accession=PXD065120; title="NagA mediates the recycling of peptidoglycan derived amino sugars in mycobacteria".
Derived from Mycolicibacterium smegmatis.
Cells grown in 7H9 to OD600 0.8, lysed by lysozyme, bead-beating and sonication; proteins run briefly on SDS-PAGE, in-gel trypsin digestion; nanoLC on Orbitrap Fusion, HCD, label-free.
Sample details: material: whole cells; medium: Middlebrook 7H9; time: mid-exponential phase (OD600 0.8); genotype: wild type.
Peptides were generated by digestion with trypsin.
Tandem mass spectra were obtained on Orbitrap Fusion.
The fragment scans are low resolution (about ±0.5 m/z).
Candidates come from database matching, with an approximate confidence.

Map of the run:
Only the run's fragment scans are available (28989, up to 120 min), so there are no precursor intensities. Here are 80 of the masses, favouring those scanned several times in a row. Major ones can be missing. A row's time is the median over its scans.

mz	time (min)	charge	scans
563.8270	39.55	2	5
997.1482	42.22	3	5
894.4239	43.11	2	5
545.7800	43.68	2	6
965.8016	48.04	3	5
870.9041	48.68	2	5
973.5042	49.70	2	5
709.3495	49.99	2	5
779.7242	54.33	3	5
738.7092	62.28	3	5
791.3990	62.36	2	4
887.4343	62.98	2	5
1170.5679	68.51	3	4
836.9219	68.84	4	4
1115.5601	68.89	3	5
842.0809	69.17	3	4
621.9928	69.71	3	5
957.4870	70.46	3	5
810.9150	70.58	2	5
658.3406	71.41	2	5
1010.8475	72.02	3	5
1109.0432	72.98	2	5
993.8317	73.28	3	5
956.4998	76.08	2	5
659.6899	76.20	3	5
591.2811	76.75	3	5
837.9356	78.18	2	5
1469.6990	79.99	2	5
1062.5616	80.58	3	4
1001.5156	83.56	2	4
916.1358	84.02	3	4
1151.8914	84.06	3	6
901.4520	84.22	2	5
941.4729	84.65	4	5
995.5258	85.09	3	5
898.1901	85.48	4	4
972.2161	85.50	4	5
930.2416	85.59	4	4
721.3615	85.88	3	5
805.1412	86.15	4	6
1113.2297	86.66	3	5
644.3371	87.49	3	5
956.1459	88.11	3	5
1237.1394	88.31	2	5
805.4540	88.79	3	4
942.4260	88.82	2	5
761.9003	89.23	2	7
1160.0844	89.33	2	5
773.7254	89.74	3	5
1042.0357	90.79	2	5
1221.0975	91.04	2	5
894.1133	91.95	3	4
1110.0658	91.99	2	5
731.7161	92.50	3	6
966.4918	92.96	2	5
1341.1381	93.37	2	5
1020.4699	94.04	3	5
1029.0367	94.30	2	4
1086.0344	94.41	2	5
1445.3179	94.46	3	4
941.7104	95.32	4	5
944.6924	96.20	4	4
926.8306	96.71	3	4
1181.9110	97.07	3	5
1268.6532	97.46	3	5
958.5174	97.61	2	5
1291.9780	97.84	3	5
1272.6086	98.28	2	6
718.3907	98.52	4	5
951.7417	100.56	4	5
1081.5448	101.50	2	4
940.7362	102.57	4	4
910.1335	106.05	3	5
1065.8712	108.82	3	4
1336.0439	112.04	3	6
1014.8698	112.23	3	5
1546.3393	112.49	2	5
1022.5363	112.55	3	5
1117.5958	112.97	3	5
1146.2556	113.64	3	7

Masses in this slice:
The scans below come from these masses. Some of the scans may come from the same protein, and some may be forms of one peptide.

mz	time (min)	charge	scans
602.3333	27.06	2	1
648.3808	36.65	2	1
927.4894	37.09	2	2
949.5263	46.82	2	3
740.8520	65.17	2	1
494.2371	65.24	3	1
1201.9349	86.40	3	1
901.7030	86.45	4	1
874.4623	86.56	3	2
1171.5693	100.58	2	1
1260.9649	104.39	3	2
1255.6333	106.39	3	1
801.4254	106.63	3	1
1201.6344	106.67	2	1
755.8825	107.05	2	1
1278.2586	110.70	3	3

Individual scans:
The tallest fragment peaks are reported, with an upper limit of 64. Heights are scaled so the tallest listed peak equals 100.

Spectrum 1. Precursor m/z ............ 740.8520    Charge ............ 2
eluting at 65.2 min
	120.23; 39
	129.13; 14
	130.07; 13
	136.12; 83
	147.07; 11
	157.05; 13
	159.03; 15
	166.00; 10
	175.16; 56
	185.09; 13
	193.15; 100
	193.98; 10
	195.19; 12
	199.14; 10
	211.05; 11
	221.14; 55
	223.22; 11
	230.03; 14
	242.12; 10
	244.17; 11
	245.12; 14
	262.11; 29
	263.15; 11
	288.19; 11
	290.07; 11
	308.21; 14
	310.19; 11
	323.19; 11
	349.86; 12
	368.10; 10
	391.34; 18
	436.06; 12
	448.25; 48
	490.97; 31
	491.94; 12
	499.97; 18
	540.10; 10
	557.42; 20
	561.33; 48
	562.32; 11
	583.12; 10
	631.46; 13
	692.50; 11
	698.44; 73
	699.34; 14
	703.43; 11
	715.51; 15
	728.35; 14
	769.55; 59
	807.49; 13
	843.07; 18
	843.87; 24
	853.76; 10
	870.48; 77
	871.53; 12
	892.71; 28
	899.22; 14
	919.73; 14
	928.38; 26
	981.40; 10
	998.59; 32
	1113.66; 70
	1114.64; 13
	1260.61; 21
What it could be:
#1 GYFDQTAHLWSR | 0.99
Fragment matches: 175.16: y1; 262.11: y2; 448.25: y3; 561.33: y4; 698.44: y5; 769.55: y6; 870.48: y7; 436.06: y7(2+); 998.59: y8; 499.97: y8(2+); 1113.66: y9; 557.42: y9(2+); 1260.61: y10; 221.14: b2; 368.10: b3; 157.05: y1-18; 244.17: y2-18; 245.12: y2-17; 490.97: y8-18(2+); 193.15: a2; 120.23: imm F; 136.12: imm Y; 159.03: imm W; 562.32: y4+i; 699.34: y5+i; 871.53: y7+i; 1114.64: y9+i

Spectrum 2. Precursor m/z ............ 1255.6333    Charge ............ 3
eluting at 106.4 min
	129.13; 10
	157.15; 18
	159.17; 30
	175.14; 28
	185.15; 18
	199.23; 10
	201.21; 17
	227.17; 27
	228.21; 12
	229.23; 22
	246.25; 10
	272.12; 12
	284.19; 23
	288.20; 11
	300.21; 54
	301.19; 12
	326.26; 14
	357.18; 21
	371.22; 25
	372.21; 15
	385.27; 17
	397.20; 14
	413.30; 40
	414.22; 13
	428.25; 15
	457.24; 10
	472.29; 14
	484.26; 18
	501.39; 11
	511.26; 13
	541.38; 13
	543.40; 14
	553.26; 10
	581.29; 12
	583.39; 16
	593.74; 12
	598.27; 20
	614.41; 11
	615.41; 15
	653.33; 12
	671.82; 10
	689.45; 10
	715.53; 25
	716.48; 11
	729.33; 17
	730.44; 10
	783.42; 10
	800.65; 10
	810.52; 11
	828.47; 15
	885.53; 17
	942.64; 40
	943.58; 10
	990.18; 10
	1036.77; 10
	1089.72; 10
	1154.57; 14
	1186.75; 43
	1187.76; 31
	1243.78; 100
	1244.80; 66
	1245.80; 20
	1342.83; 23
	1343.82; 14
What it could be:
#1 AIDLQPAGDGHFQGSTVPEWANMVGPFGGITAAALIR | 0.99
Fragment matches: 175.14: y1; 288.20: y2; 201.21: y3(2+); 472.29: y4; 543.40: y5; 614.41: y6; 715.53: y7; 828.47: y8; 885.53: y9; 942.64: y10; 1089.72: y11; 1186.75: y12; 1243.78: y13; 1342.83: y14; 185.15: b2; 300.21: b3; 413.30: b4; 541.38: b5; 810.52: y8-18; 385.27: a4; 157.15: a2 or y1-18; 272.12: a3 or y5(2+); 159.17: imm W; 414.22: b4+i; 716.48: y7+i; 943.58: y10+i; 1187.76: y12+i; 1244.80: y13+i; 1343.82: y14+i

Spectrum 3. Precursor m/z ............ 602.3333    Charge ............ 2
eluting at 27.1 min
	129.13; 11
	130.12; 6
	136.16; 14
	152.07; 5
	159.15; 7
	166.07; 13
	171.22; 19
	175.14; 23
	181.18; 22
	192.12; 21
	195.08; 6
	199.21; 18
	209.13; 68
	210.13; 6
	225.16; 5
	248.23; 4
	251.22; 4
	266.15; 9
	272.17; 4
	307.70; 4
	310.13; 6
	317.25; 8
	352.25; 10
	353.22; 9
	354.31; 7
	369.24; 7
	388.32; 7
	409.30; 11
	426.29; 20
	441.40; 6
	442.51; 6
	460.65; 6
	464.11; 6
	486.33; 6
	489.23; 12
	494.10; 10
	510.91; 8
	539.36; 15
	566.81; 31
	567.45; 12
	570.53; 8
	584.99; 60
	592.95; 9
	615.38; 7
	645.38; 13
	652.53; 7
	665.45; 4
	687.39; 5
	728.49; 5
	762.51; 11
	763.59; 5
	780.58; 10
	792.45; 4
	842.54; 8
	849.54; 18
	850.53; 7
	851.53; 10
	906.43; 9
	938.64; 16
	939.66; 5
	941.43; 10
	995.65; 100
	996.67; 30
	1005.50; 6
What it could be:
#1 AHGSAQLLGPPR | 0.99
Fragment matches: 175.14: y1; 272.17: y2; 369.24: y3; 426.29: y4; 539.36: y5; 652.53: y6; 780.58: y7; 851.53: y8; 938.64: y9; 995.65: y10; 566.81: y11(2+); 209.13: b2; 266.15: b3; 353.22: b4; 665.45: b7; 352.25: y3-17; 762.51: y7-18; 192.12: b2-17; 248.23: b3-18; 181.18: a2; 409.30: y4-17 or b9-18(2+); 763.59: y7-18+i; 939.66: y9+i; 996.67: y10+i

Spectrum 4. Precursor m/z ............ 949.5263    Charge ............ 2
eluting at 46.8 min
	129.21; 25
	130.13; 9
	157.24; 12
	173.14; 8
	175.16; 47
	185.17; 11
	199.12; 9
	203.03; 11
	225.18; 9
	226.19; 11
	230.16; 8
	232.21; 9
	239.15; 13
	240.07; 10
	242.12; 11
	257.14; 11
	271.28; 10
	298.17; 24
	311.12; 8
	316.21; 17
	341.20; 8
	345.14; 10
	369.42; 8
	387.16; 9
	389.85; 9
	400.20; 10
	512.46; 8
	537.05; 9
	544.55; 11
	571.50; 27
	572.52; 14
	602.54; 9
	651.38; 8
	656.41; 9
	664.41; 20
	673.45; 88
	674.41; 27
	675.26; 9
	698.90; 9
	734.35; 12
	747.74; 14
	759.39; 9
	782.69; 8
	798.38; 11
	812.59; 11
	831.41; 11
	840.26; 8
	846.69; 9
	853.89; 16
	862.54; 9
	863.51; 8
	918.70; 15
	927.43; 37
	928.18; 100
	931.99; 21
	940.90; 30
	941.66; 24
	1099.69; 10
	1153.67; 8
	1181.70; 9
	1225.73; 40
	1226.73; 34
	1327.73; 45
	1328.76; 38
What it could be:
#1 TTIVRPGGLTNDAGTGLVR | 0.99
Fragment matches: 602.54: y6; 673.45: y7; 1327.73: y14; 664.41: y14(2+); 203.03: b2; 316.21: b3; 571.50: b5; 782.69: b8; 1225.73: b12; 862.54: b18(2+); 157.24: y1-18; 656.41: y7-17; 185.17: b2-18; 298.17: b3-18; 651.38: b6-17; 175.16: y1 or a2; 387.16: y3 or a4; 940.90: precursor-18(2+); 674.41: y7+i; 1226.73: b12+i; 1328.76: y14+i

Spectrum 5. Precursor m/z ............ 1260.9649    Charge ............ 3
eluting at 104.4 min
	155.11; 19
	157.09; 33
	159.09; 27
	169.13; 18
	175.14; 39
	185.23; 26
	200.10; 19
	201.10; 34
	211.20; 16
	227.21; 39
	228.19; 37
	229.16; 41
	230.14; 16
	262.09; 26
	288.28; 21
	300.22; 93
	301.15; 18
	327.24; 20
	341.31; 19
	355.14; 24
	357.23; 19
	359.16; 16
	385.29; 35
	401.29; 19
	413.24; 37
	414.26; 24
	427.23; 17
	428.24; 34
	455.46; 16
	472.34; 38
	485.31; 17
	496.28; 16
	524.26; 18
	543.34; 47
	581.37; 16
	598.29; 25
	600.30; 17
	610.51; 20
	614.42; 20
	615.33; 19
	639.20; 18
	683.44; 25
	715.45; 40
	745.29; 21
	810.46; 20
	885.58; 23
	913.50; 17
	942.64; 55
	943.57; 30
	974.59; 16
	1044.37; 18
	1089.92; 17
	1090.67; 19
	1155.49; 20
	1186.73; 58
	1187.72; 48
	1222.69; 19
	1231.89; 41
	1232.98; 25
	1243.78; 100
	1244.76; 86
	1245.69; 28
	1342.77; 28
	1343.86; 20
Compared with scan 2, the neutral mass is about 15.99 Da heavier. Recurring here: that scan's y5, y6, y7, y9, y10, y12, y13 and y14.
What it could be:
#1 AIDLQPAGDGHFQGSTVPEWANM(ox)VGPFGGITAAALIR | 0.99
Fragment matches: 175.14: y1; 288.28: y2; 401.29: y3; 201.10: y3(2+); 472.34: y4; 543.34: y5; 614.42: y6; 715.45: y7; 885.58: y9; 942.64: y10; 1186.73: y12; 1243.78: y13; 1342.77: y14; 1044.37: y20(2+); 185.23: b2; 300.22: b3; 413.24: b4; 1222.69: b12; 1089.92: b21(2+); 810.46: y8-18; 524.26: b5-17; 385.29: a4; 157.09: y1-18 or a2; 159.09: imm W; 943.57: y10+i; 1244.76: y13+i; 1343.86: y14+i

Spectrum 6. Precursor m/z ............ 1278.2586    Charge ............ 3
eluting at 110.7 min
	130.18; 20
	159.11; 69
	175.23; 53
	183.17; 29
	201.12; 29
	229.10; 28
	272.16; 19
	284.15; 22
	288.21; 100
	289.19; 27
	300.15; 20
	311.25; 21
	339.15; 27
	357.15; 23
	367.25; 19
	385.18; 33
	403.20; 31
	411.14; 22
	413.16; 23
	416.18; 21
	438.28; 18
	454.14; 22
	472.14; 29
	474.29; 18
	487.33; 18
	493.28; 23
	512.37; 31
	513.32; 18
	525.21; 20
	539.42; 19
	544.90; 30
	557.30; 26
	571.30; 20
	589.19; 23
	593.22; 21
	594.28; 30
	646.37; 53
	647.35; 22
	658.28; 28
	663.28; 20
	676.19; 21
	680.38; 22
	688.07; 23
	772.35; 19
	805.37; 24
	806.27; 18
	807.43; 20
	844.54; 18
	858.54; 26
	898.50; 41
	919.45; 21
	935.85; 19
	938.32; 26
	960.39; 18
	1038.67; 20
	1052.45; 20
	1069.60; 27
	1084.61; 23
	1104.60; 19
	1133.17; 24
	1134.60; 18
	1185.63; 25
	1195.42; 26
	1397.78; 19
What it could be:
#1 DTWSDAEATPPTAPEPDGLEQAASPLTWFANYDIR | 0.90
Fragment matches: 175.23: y1; 288.21: y2; 680.38: y5; 898.50: y7; 1084.61: y8; 1185.63: y9; 676.19: b6; 805.37: b7; 385.18: b3-18; 472.14: b4-18; 658.28: b6-18; 403.20: b3 or y3; 159.11: imm W

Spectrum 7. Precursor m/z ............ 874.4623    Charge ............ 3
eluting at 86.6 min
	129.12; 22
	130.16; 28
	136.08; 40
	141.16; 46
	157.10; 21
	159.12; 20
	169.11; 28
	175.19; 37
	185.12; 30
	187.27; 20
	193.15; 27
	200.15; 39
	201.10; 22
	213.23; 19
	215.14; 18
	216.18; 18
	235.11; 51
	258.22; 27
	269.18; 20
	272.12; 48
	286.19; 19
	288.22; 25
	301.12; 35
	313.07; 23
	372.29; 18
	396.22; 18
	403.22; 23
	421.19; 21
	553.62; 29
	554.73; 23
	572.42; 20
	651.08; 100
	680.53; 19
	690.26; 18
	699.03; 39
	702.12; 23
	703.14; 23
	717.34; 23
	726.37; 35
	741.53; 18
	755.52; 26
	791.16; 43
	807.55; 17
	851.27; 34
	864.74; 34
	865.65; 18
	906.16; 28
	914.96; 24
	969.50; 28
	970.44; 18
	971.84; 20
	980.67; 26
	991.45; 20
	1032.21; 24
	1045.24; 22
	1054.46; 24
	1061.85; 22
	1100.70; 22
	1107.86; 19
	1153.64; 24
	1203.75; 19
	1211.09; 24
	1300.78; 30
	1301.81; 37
What it could be:
#1 APPQEQIEVTEVPPHGWLVIEPR | 0.99
Fragment matches: 175.19: y1; 272.12: y2; 726.37: y6; 969.50: y8; 1203.75: y10; 1300.78: y11; 864.74: y15(2+); 169.11: b2; 1054.46: b19(2+); 157.10: y1-18; 141.16: a2; 651.08: y11(2+) or b6; 159.12: imm W; 970.44: y8+i

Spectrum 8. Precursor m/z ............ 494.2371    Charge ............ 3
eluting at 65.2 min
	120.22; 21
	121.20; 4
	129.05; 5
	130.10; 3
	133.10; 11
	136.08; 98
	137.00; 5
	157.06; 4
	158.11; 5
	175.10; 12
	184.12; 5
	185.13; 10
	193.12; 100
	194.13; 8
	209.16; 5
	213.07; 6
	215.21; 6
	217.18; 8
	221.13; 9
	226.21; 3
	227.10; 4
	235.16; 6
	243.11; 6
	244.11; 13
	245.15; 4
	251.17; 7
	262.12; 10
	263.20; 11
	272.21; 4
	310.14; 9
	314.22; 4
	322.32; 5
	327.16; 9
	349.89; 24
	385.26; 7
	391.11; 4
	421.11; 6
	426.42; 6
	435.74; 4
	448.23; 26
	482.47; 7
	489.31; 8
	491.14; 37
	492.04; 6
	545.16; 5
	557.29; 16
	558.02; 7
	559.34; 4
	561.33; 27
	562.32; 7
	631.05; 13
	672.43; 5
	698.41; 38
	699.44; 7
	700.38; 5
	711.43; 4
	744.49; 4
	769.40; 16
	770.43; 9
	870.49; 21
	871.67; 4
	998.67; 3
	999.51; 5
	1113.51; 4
Same neutral mass as scan 1, in a different charge state and at about the same time. The peaks in common include that scan's y4, y5, y6, y7, y7(2+), y8, y9 and y9(2+).
What it could be:
#1 GYFDQTAHLWSR | 0.99
Fragment matches: 175.10: y1; 262.12: y2; 448.23: y3; 561.33: y4; 698.41: y5; 349.89: y5(2+); 769.40: y6; 385.26: y6(2+); 870.49: y7; 435.74: y7(2+); 998.67: y8; 1113.51: y9; 557.29: y9(2+); 631.05: y10(2+); 221.13: b2; 158.11: y1-17; 244.11: y2-18; 193.12: a2; 120.22: imm F; 136.08: imm Y; 562.32: y4+i; 699.44: y5+i; 770.43: y6+i; 871.67: y7+i

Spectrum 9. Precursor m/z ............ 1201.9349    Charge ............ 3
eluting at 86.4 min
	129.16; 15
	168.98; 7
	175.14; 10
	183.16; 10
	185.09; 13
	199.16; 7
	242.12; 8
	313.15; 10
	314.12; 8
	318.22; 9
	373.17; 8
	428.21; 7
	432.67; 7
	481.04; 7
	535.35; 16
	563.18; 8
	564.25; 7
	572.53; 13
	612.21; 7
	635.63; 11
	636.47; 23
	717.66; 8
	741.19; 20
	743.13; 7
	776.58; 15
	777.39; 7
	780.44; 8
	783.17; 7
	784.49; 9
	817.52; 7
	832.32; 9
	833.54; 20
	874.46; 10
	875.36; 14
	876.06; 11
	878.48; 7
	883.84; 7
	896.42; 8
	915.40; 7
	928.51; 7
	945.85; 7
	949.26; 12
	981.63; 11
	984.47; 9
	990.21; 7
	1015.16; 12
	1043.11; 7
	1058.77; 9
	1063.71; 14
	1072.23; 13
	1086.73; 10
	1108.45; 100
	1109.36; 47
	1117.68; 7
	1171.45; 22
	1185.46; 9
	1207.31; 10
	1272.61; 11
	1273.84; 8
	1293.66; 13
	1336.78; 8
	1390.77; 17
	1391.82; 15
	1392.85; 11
What it could be:
#1 AIQLHPQC(cam)HGQPIALTVNYVAPIADGDFDVDTK | 0.90
Fragment matches: 896.42: y8; 185.09: b2; 313.15: b3; 563.18: b5; 741.19: b13(2+); 776.58: b14(2+); 883.84: b16(2+); 990.21: b18(2+); 129.16: y1-18; 878.48: y8-18; 874.46: b16-18(2+); 535.35: a5

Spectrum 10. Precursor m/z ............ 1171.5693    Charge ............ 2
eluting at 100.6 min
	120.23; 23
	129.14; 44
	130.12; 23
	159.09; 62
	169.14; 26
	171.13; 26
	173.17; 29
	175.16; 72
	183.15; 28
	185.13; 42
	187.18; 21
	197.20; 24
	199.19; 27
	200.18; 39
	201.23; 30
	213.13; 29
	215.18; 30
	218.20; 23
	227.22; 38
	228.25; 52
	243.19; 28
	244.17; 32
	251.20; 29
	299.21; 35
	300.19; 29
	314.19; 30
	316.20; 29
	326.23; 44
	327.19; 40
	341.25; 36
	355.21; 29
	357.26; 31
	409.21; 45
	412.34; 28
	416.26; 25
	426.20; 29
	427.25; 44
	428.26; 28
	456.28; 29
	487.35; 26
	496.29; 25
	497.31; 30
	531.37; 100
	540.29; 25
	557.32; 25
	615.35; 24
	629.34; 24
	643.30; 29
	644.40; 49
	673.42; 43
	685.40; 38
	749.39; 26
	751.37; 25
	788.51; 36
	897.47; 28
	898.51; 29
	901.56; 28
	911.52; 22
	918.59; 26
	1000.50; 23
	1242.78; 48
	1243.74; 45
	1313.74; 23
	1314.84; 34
What it could be:
#1 AVWSALNDGNFHELDWALQR | 0.90
Fragment matches: 175.16: y1; 487.35: y4; 673.42: y5; 788.51: y6; 901.56: y7; 1314.84: y10; 171.13: b2; 357.26: b3; 426.20: b4-18; 497.31: b5-18; 897.47: b9-17; 1000.50: a10; 416.26: y3 or a4; 120.23: imm F; 159.09: imm W

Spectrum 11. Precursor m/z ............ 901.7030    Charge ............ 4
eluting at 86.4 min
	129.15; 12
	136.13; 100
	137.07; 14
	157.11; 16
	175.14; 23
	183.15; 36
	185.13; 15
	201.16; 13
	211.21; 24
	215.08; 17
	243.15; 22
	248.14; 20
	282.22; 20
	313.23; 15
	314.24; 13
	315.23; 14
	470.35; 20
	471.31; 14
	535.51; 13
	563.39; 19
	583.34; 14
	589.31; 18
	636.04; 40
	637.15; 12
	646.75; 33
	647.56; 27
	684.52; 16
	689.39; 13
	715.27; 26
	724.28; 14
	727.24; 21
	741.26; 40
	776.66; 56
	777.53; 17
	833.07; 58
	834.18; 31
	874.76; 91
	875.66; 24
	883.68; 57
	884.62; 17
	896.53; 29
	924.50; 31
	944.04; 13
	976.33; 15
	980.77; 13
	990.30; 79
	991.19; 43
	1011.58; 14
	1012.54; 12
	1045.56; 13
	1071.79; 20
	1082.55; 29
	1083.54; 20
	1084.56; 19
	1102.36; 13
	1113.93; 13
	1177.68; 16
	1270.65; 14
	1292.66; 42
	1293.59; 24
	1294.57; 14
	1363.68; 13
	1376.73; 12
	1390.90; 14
Same neutral mass as scan 9, in a different charge state and at about the same time. Shared peaks include scan 9's b2, b3, b5, b13(2+), b14(2+), b16(2+), b18(2+) and y8.
What it could be:
#1 AIQLHPQC(cam)HGQPIALTVNYVAPIADGDFDVDTK | 0.99
Fragment matches: 248.14: y2; 724.28: y6; 896.53: y8; 1011.58: y9; 1082.55: y10; 1292.66: y12; 646.75: y12(2+); 1363.68: y13; 185.13: b2; 313.23: b3; 563.39: b5; 282.22: b5(2+); 1270.65: b11; 636.04: b11(2+); 684.52: b12(2+); 741.26: b13(2+); 776.66: b14(2+); 833.07: b15(2+); 883.68: b16(2+); 990.30: b18(2+); 1071.79: b19(2+); 129.15: y1-18; 1177.68: y11-18; 874.76: b16-18(2+); 157.11: a2 or b3(2+); 136.13: imm Y; 1083.54: y10+i; 1293.59: y12+i

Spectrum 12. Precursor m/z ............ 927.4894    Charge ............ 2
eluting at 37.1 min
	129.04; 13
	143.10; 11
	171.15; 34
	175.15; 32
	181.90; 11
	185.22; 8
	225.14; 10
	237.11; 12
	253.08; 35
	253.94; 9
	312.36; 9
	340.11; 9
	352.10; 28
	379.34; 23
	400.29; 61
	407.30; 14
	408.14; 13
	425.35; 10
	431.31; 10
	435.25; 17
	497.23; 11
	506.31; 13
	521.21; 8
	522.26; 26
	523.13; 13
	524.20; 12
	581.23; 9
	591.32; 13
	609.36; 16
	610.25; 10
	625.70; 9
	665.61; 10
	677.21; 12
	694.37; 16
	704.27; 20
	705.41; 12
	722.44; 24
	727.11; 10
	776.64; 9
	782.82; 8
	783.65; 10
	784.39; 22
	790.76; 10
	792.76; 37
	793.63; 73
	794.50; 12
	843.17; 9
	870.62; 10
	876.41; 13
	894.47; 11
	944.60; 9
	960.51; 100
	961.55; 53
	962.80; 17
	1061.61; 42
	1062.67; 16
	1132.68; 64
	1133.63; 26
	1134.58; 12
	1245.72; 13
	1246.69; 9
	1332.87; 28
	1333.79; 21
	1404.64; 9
What it could be:
#1 AVVHDSIATPSSTSAALAR | 0.99
Fragment matches: 175.15: y1; 960.51: y10; 1061.61: y11; 1132.68: y12; 1245.72: y13; 1332.87: y14; 792.76: y16(2+); 171.15: b2; 407.30: b4; 522.26: b5; 609.36: b6; 722.44: b7; 894.47: b9; 591.32: b6-18; 876.41: b9-18; 143.10: a2; 379.34: a4; 694.37: a7; 961.55: y10+i; 1062.67: y11+i; 1133.63: y12+i; 1246.69: y13+i; 1333.79: y14+i

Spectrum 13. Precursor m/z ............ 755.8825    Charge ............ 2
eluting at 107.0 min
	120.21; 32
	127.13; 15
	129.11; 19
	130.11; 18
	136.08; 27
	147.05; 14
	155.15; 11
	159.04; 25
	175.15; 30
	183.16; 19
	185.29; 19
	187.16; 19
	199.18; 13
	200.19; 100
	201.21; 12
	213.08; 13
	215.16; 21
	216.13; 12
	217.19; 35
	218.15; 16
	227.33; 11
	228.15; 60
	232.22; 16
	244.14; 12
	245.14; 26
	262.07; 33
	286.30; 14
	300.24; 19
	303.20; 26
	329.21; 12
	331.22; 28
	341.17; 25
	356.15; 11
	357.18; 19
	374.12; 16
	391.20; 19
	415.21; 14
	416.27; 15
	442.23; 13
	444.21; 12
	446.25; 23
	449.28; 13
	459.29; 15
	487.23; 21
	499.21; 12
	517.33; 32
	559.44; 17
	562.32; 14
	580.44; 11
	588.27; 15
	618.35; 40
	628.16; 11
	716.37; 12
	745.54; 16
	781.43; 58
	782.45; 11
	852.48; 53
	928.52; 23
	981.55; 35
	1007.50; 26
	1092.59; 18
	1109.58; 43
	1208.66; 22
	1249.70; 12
What it could be:
#1 FNELDFWIDIAK | 0.99
Fragment matches: 147.05: y1; 331.22: y3; 446.25: y4; 559.44: y5; 745.54: y6; 1007.50: y8; 1249.70: y10; 262.07: b2; 391.20: b3; 129.11: y1-18; 200.19: y2-18; 244.14: b2-18; 245.14: b2-17; 374.12: b3-17; 487.23: b4-17; 159.04: imm W

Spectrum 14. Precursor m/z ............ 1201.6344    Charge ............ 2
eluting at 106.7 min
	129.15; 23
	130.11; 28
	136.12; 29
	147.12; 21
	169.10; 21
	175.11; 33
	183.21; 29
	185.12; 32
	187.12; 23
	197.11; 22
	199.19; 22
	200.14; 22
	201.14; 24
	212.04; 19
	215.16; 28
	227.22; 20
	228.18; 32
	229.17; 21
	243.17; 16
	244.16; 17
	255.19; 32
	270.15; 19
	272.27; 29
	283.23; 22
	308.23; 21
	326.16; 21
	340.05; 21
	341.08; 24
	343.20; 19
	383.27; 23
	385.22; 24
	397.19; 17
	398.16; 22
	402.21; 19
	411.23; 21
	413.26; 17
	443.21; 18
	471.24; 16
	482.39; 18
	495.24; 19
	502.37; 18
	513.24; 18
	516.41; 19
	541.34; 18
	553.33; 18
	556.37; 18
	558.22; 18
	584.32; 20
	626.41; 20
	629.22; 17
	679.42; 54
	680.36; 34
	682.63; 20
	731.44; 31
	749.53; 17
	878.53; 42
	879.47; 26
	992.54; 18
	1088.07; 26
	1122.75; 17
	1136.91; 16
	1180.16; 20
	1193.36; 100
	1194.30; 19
What it could be:
#1 NNPARPLDFAALTAVGDIFFPR | 0.99
Fragment matches: 175.11: y1; 272.27: y2; 679.42: y5; 1122.75: y10; 326.16: b3; 397.19: b4; 553.33: b5; 878.53: b8; 255.19: y2-17; 402.21: y3-17; 212.04: b2-17; 308.23: b3-18; 201.14: a2; 879.47: b8+i

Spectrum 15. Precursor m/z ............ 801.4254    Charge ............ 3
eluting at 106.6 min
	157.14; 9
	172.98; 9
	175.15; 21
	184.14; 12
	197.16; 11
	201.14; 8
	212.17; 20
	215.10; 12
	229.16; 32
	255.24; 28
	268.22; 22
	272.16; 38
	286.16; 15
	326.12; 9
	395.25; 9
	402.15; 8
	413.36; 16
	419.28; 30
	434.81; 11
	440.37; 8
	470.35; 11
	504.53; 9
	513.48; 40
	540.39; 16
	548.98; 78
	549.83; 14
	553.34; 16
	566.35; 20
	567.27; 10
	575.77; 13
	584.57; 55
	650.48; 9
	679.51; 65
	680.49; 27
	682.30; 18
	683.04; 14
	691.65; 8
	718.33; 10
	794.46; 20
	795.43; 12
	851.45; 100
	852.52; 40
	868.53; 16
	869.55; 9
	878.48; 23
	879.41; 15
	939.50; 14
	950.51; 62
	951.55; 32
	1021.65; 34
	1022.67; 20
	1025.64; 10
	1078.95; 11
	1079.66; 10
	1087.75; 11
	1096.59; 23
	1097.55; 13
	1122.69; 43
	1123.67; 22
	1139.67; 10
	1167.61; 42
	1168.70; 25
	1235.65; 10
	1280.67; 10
The same neutral mass as scan 14, at another charge and at about the same time. The peaks in common include scan 14's b3, b5, b8, y1, y2, y5 and y10.
What it could be:
#1 NNPARPLDFAALTAVGDIFFPR | 0.99
Fragment matches: 175.15: y1; 272.16: y2; 419.28: y3; 566.35: y4; 679.51: y5; 794.46: y6; 851.45: y7; 950.51: y8; 1021.65: y9; 1122.69: y10; 1235.65: y11; 1087.75: y20(2+); 229.16: b2; 326.12: b3; 553.34: b5; 650.48: b6; 878.48: b8; 1025.64: b9; 513.48: b9(2+); 1096.59: b10; 548.98: b10(2+); 1167.61: b11; 584.57: b11(2+); 1280.67: b12; 691.65: b13(2+); 157.14: y1-18; 201.14: a2; 680.49: y5+i; 795.43: y6+i; 852.52: y7+i; 879.41: b8+i; 951.55: y8+i; 1022.67: y9+i; 1097.55: b10+i; 1123.67: y10+i; 1168.70: b11+i

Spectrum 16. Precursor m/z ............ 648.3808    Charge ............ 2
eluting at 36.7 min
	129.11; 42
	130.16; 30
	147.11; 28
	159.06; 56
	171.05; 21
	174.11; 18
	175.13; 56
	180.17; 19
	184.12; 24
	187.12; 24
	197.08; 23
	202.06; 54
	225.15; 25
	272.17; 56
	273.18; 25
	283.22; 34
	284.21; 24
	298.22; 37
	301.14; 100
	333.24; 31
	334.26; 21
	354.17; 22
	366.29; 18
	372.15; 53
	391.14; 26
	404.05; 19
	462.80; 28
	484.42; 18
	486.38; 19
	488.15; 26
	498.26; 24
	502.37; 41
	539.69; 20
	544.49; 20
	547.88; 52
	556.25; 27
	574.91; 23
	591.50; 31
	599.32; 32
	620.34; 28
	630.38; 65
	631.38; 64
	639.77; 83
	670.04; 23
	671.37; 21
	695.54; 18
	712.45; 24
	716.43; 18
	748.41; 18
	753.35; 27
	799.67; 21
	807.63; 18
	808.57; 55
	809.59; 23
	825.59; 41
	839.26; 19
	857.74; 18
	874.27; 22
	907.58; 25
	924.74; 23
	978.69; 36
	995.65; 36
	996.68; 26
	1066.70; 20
What it could be:
#1 NSVAVLNAVRPR | 0.99
Fragment matches: 175.13: y1; 272.17: y2; 712.45: y6; 825.59: y7; 462.80: y8(2+); 995.65: y9; 498.26: y9(2+); 547.88: y10(2+); 591.50: y11(2+); 202.06: b2; 301.14: b3; 372.15: b4; 907.58: y8-17; 184.12: b2-18; 283.22: b3-18; 354.17: b4-18; 174.11: a2; 996.68: y9+i

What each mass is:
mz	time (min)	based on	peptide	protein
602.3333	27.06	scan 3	AHGSAQLLGPPR	ipdE2
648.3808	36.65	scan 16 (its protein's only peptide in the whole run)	NSVAVLNAVRPR	ATPases involved in chromosome partitioning (I7G4I1) (rests on one peptide)
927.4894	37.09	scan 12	AVVHDSIATPSSTSAALAR	ipdE2
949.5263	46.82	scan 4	TTIVRPGGLTNDAGTGLVR	NAD dependent epimerase/dehydratase family protein (A0QWH2)
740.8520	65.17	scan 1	GYFDQTAHLWSR	Acyl-CoA thioesterase (A0QQ02)
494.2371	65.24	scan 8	GYFDQTAHLWSR	Acyl-CoA thioesterase (A0QQ02)
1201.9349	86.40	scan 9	AIQLHPQC(cam)HGQPIALTVNYVAPIADGDFDVDTK	Acyl-CoA thioesterase (A0QQ02)
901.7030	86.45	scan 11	AIQLHPQC(cam)HGQPIALTVNYVAPIADGDFDVDTK	Acyl-CoA thioesterase (A0QQ02)
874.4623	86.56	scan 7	APPQEQIEVTEVPPHGWLVIEPR	Alpha-amylase 3 (A0QY91)
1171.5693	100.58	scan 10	AVWSALNDGNFHELDWALQR	Alpha-amylase 3 (A0QY91)
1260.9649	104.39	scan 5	AIDLQPAGDGHFQGSTVPEWANM(ox)VGPFGGITAAALIR	Acyl-CoA thioesterase (A0QQ02)
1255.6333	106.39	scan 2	AIDLQPAGDGHFQGSTVPEWANMVGPFGGITAAALIR	Acyl-CoA thioesterase (A0QQ02)
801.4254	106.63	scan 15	NNPARPLDFAALTAVGDIFFPR	Acyl-CoA thioesterase (A0QQ02)
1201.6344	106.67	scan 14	NNPARPLDFAALTAVGDIFFPR	Acyl-CoA thioesterase (A0QQ02)
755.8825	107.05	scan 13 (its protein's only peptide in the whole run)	FNELDFWIDIAK	Monooxygenase (A0QZM7) (rests on one peptide)
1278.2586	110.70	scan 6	DTWSDAEATPPTAPEPDGLEQAASPLTWFANYDIR	Acyl-CoA thioesterase (A0QQ02)

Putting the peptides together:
- Scans 1, 2, 5, 6, 8, 9, 11, 14 and 15: 5 peptides of Acyl-CoA thioesterase (MSMEG_0580, A0QQ02). These scans cover residues 7-76, 110-144, 169-190 and 237-248 of its 264 residues.
- Scans 3 and 12: 2 peptides of Acyl-CoA dehydrogenase IpdE2 (ipdE2, A0R502). These scans cover residues 235-253 and 289-300 of its 311 residues.
- Scans 7 and 10: 2 peptides of Alpha-amylase 3 (MSMEG_3576, A0QY91). These scans cover residues 233-252 and 413-435 of its 435 residues.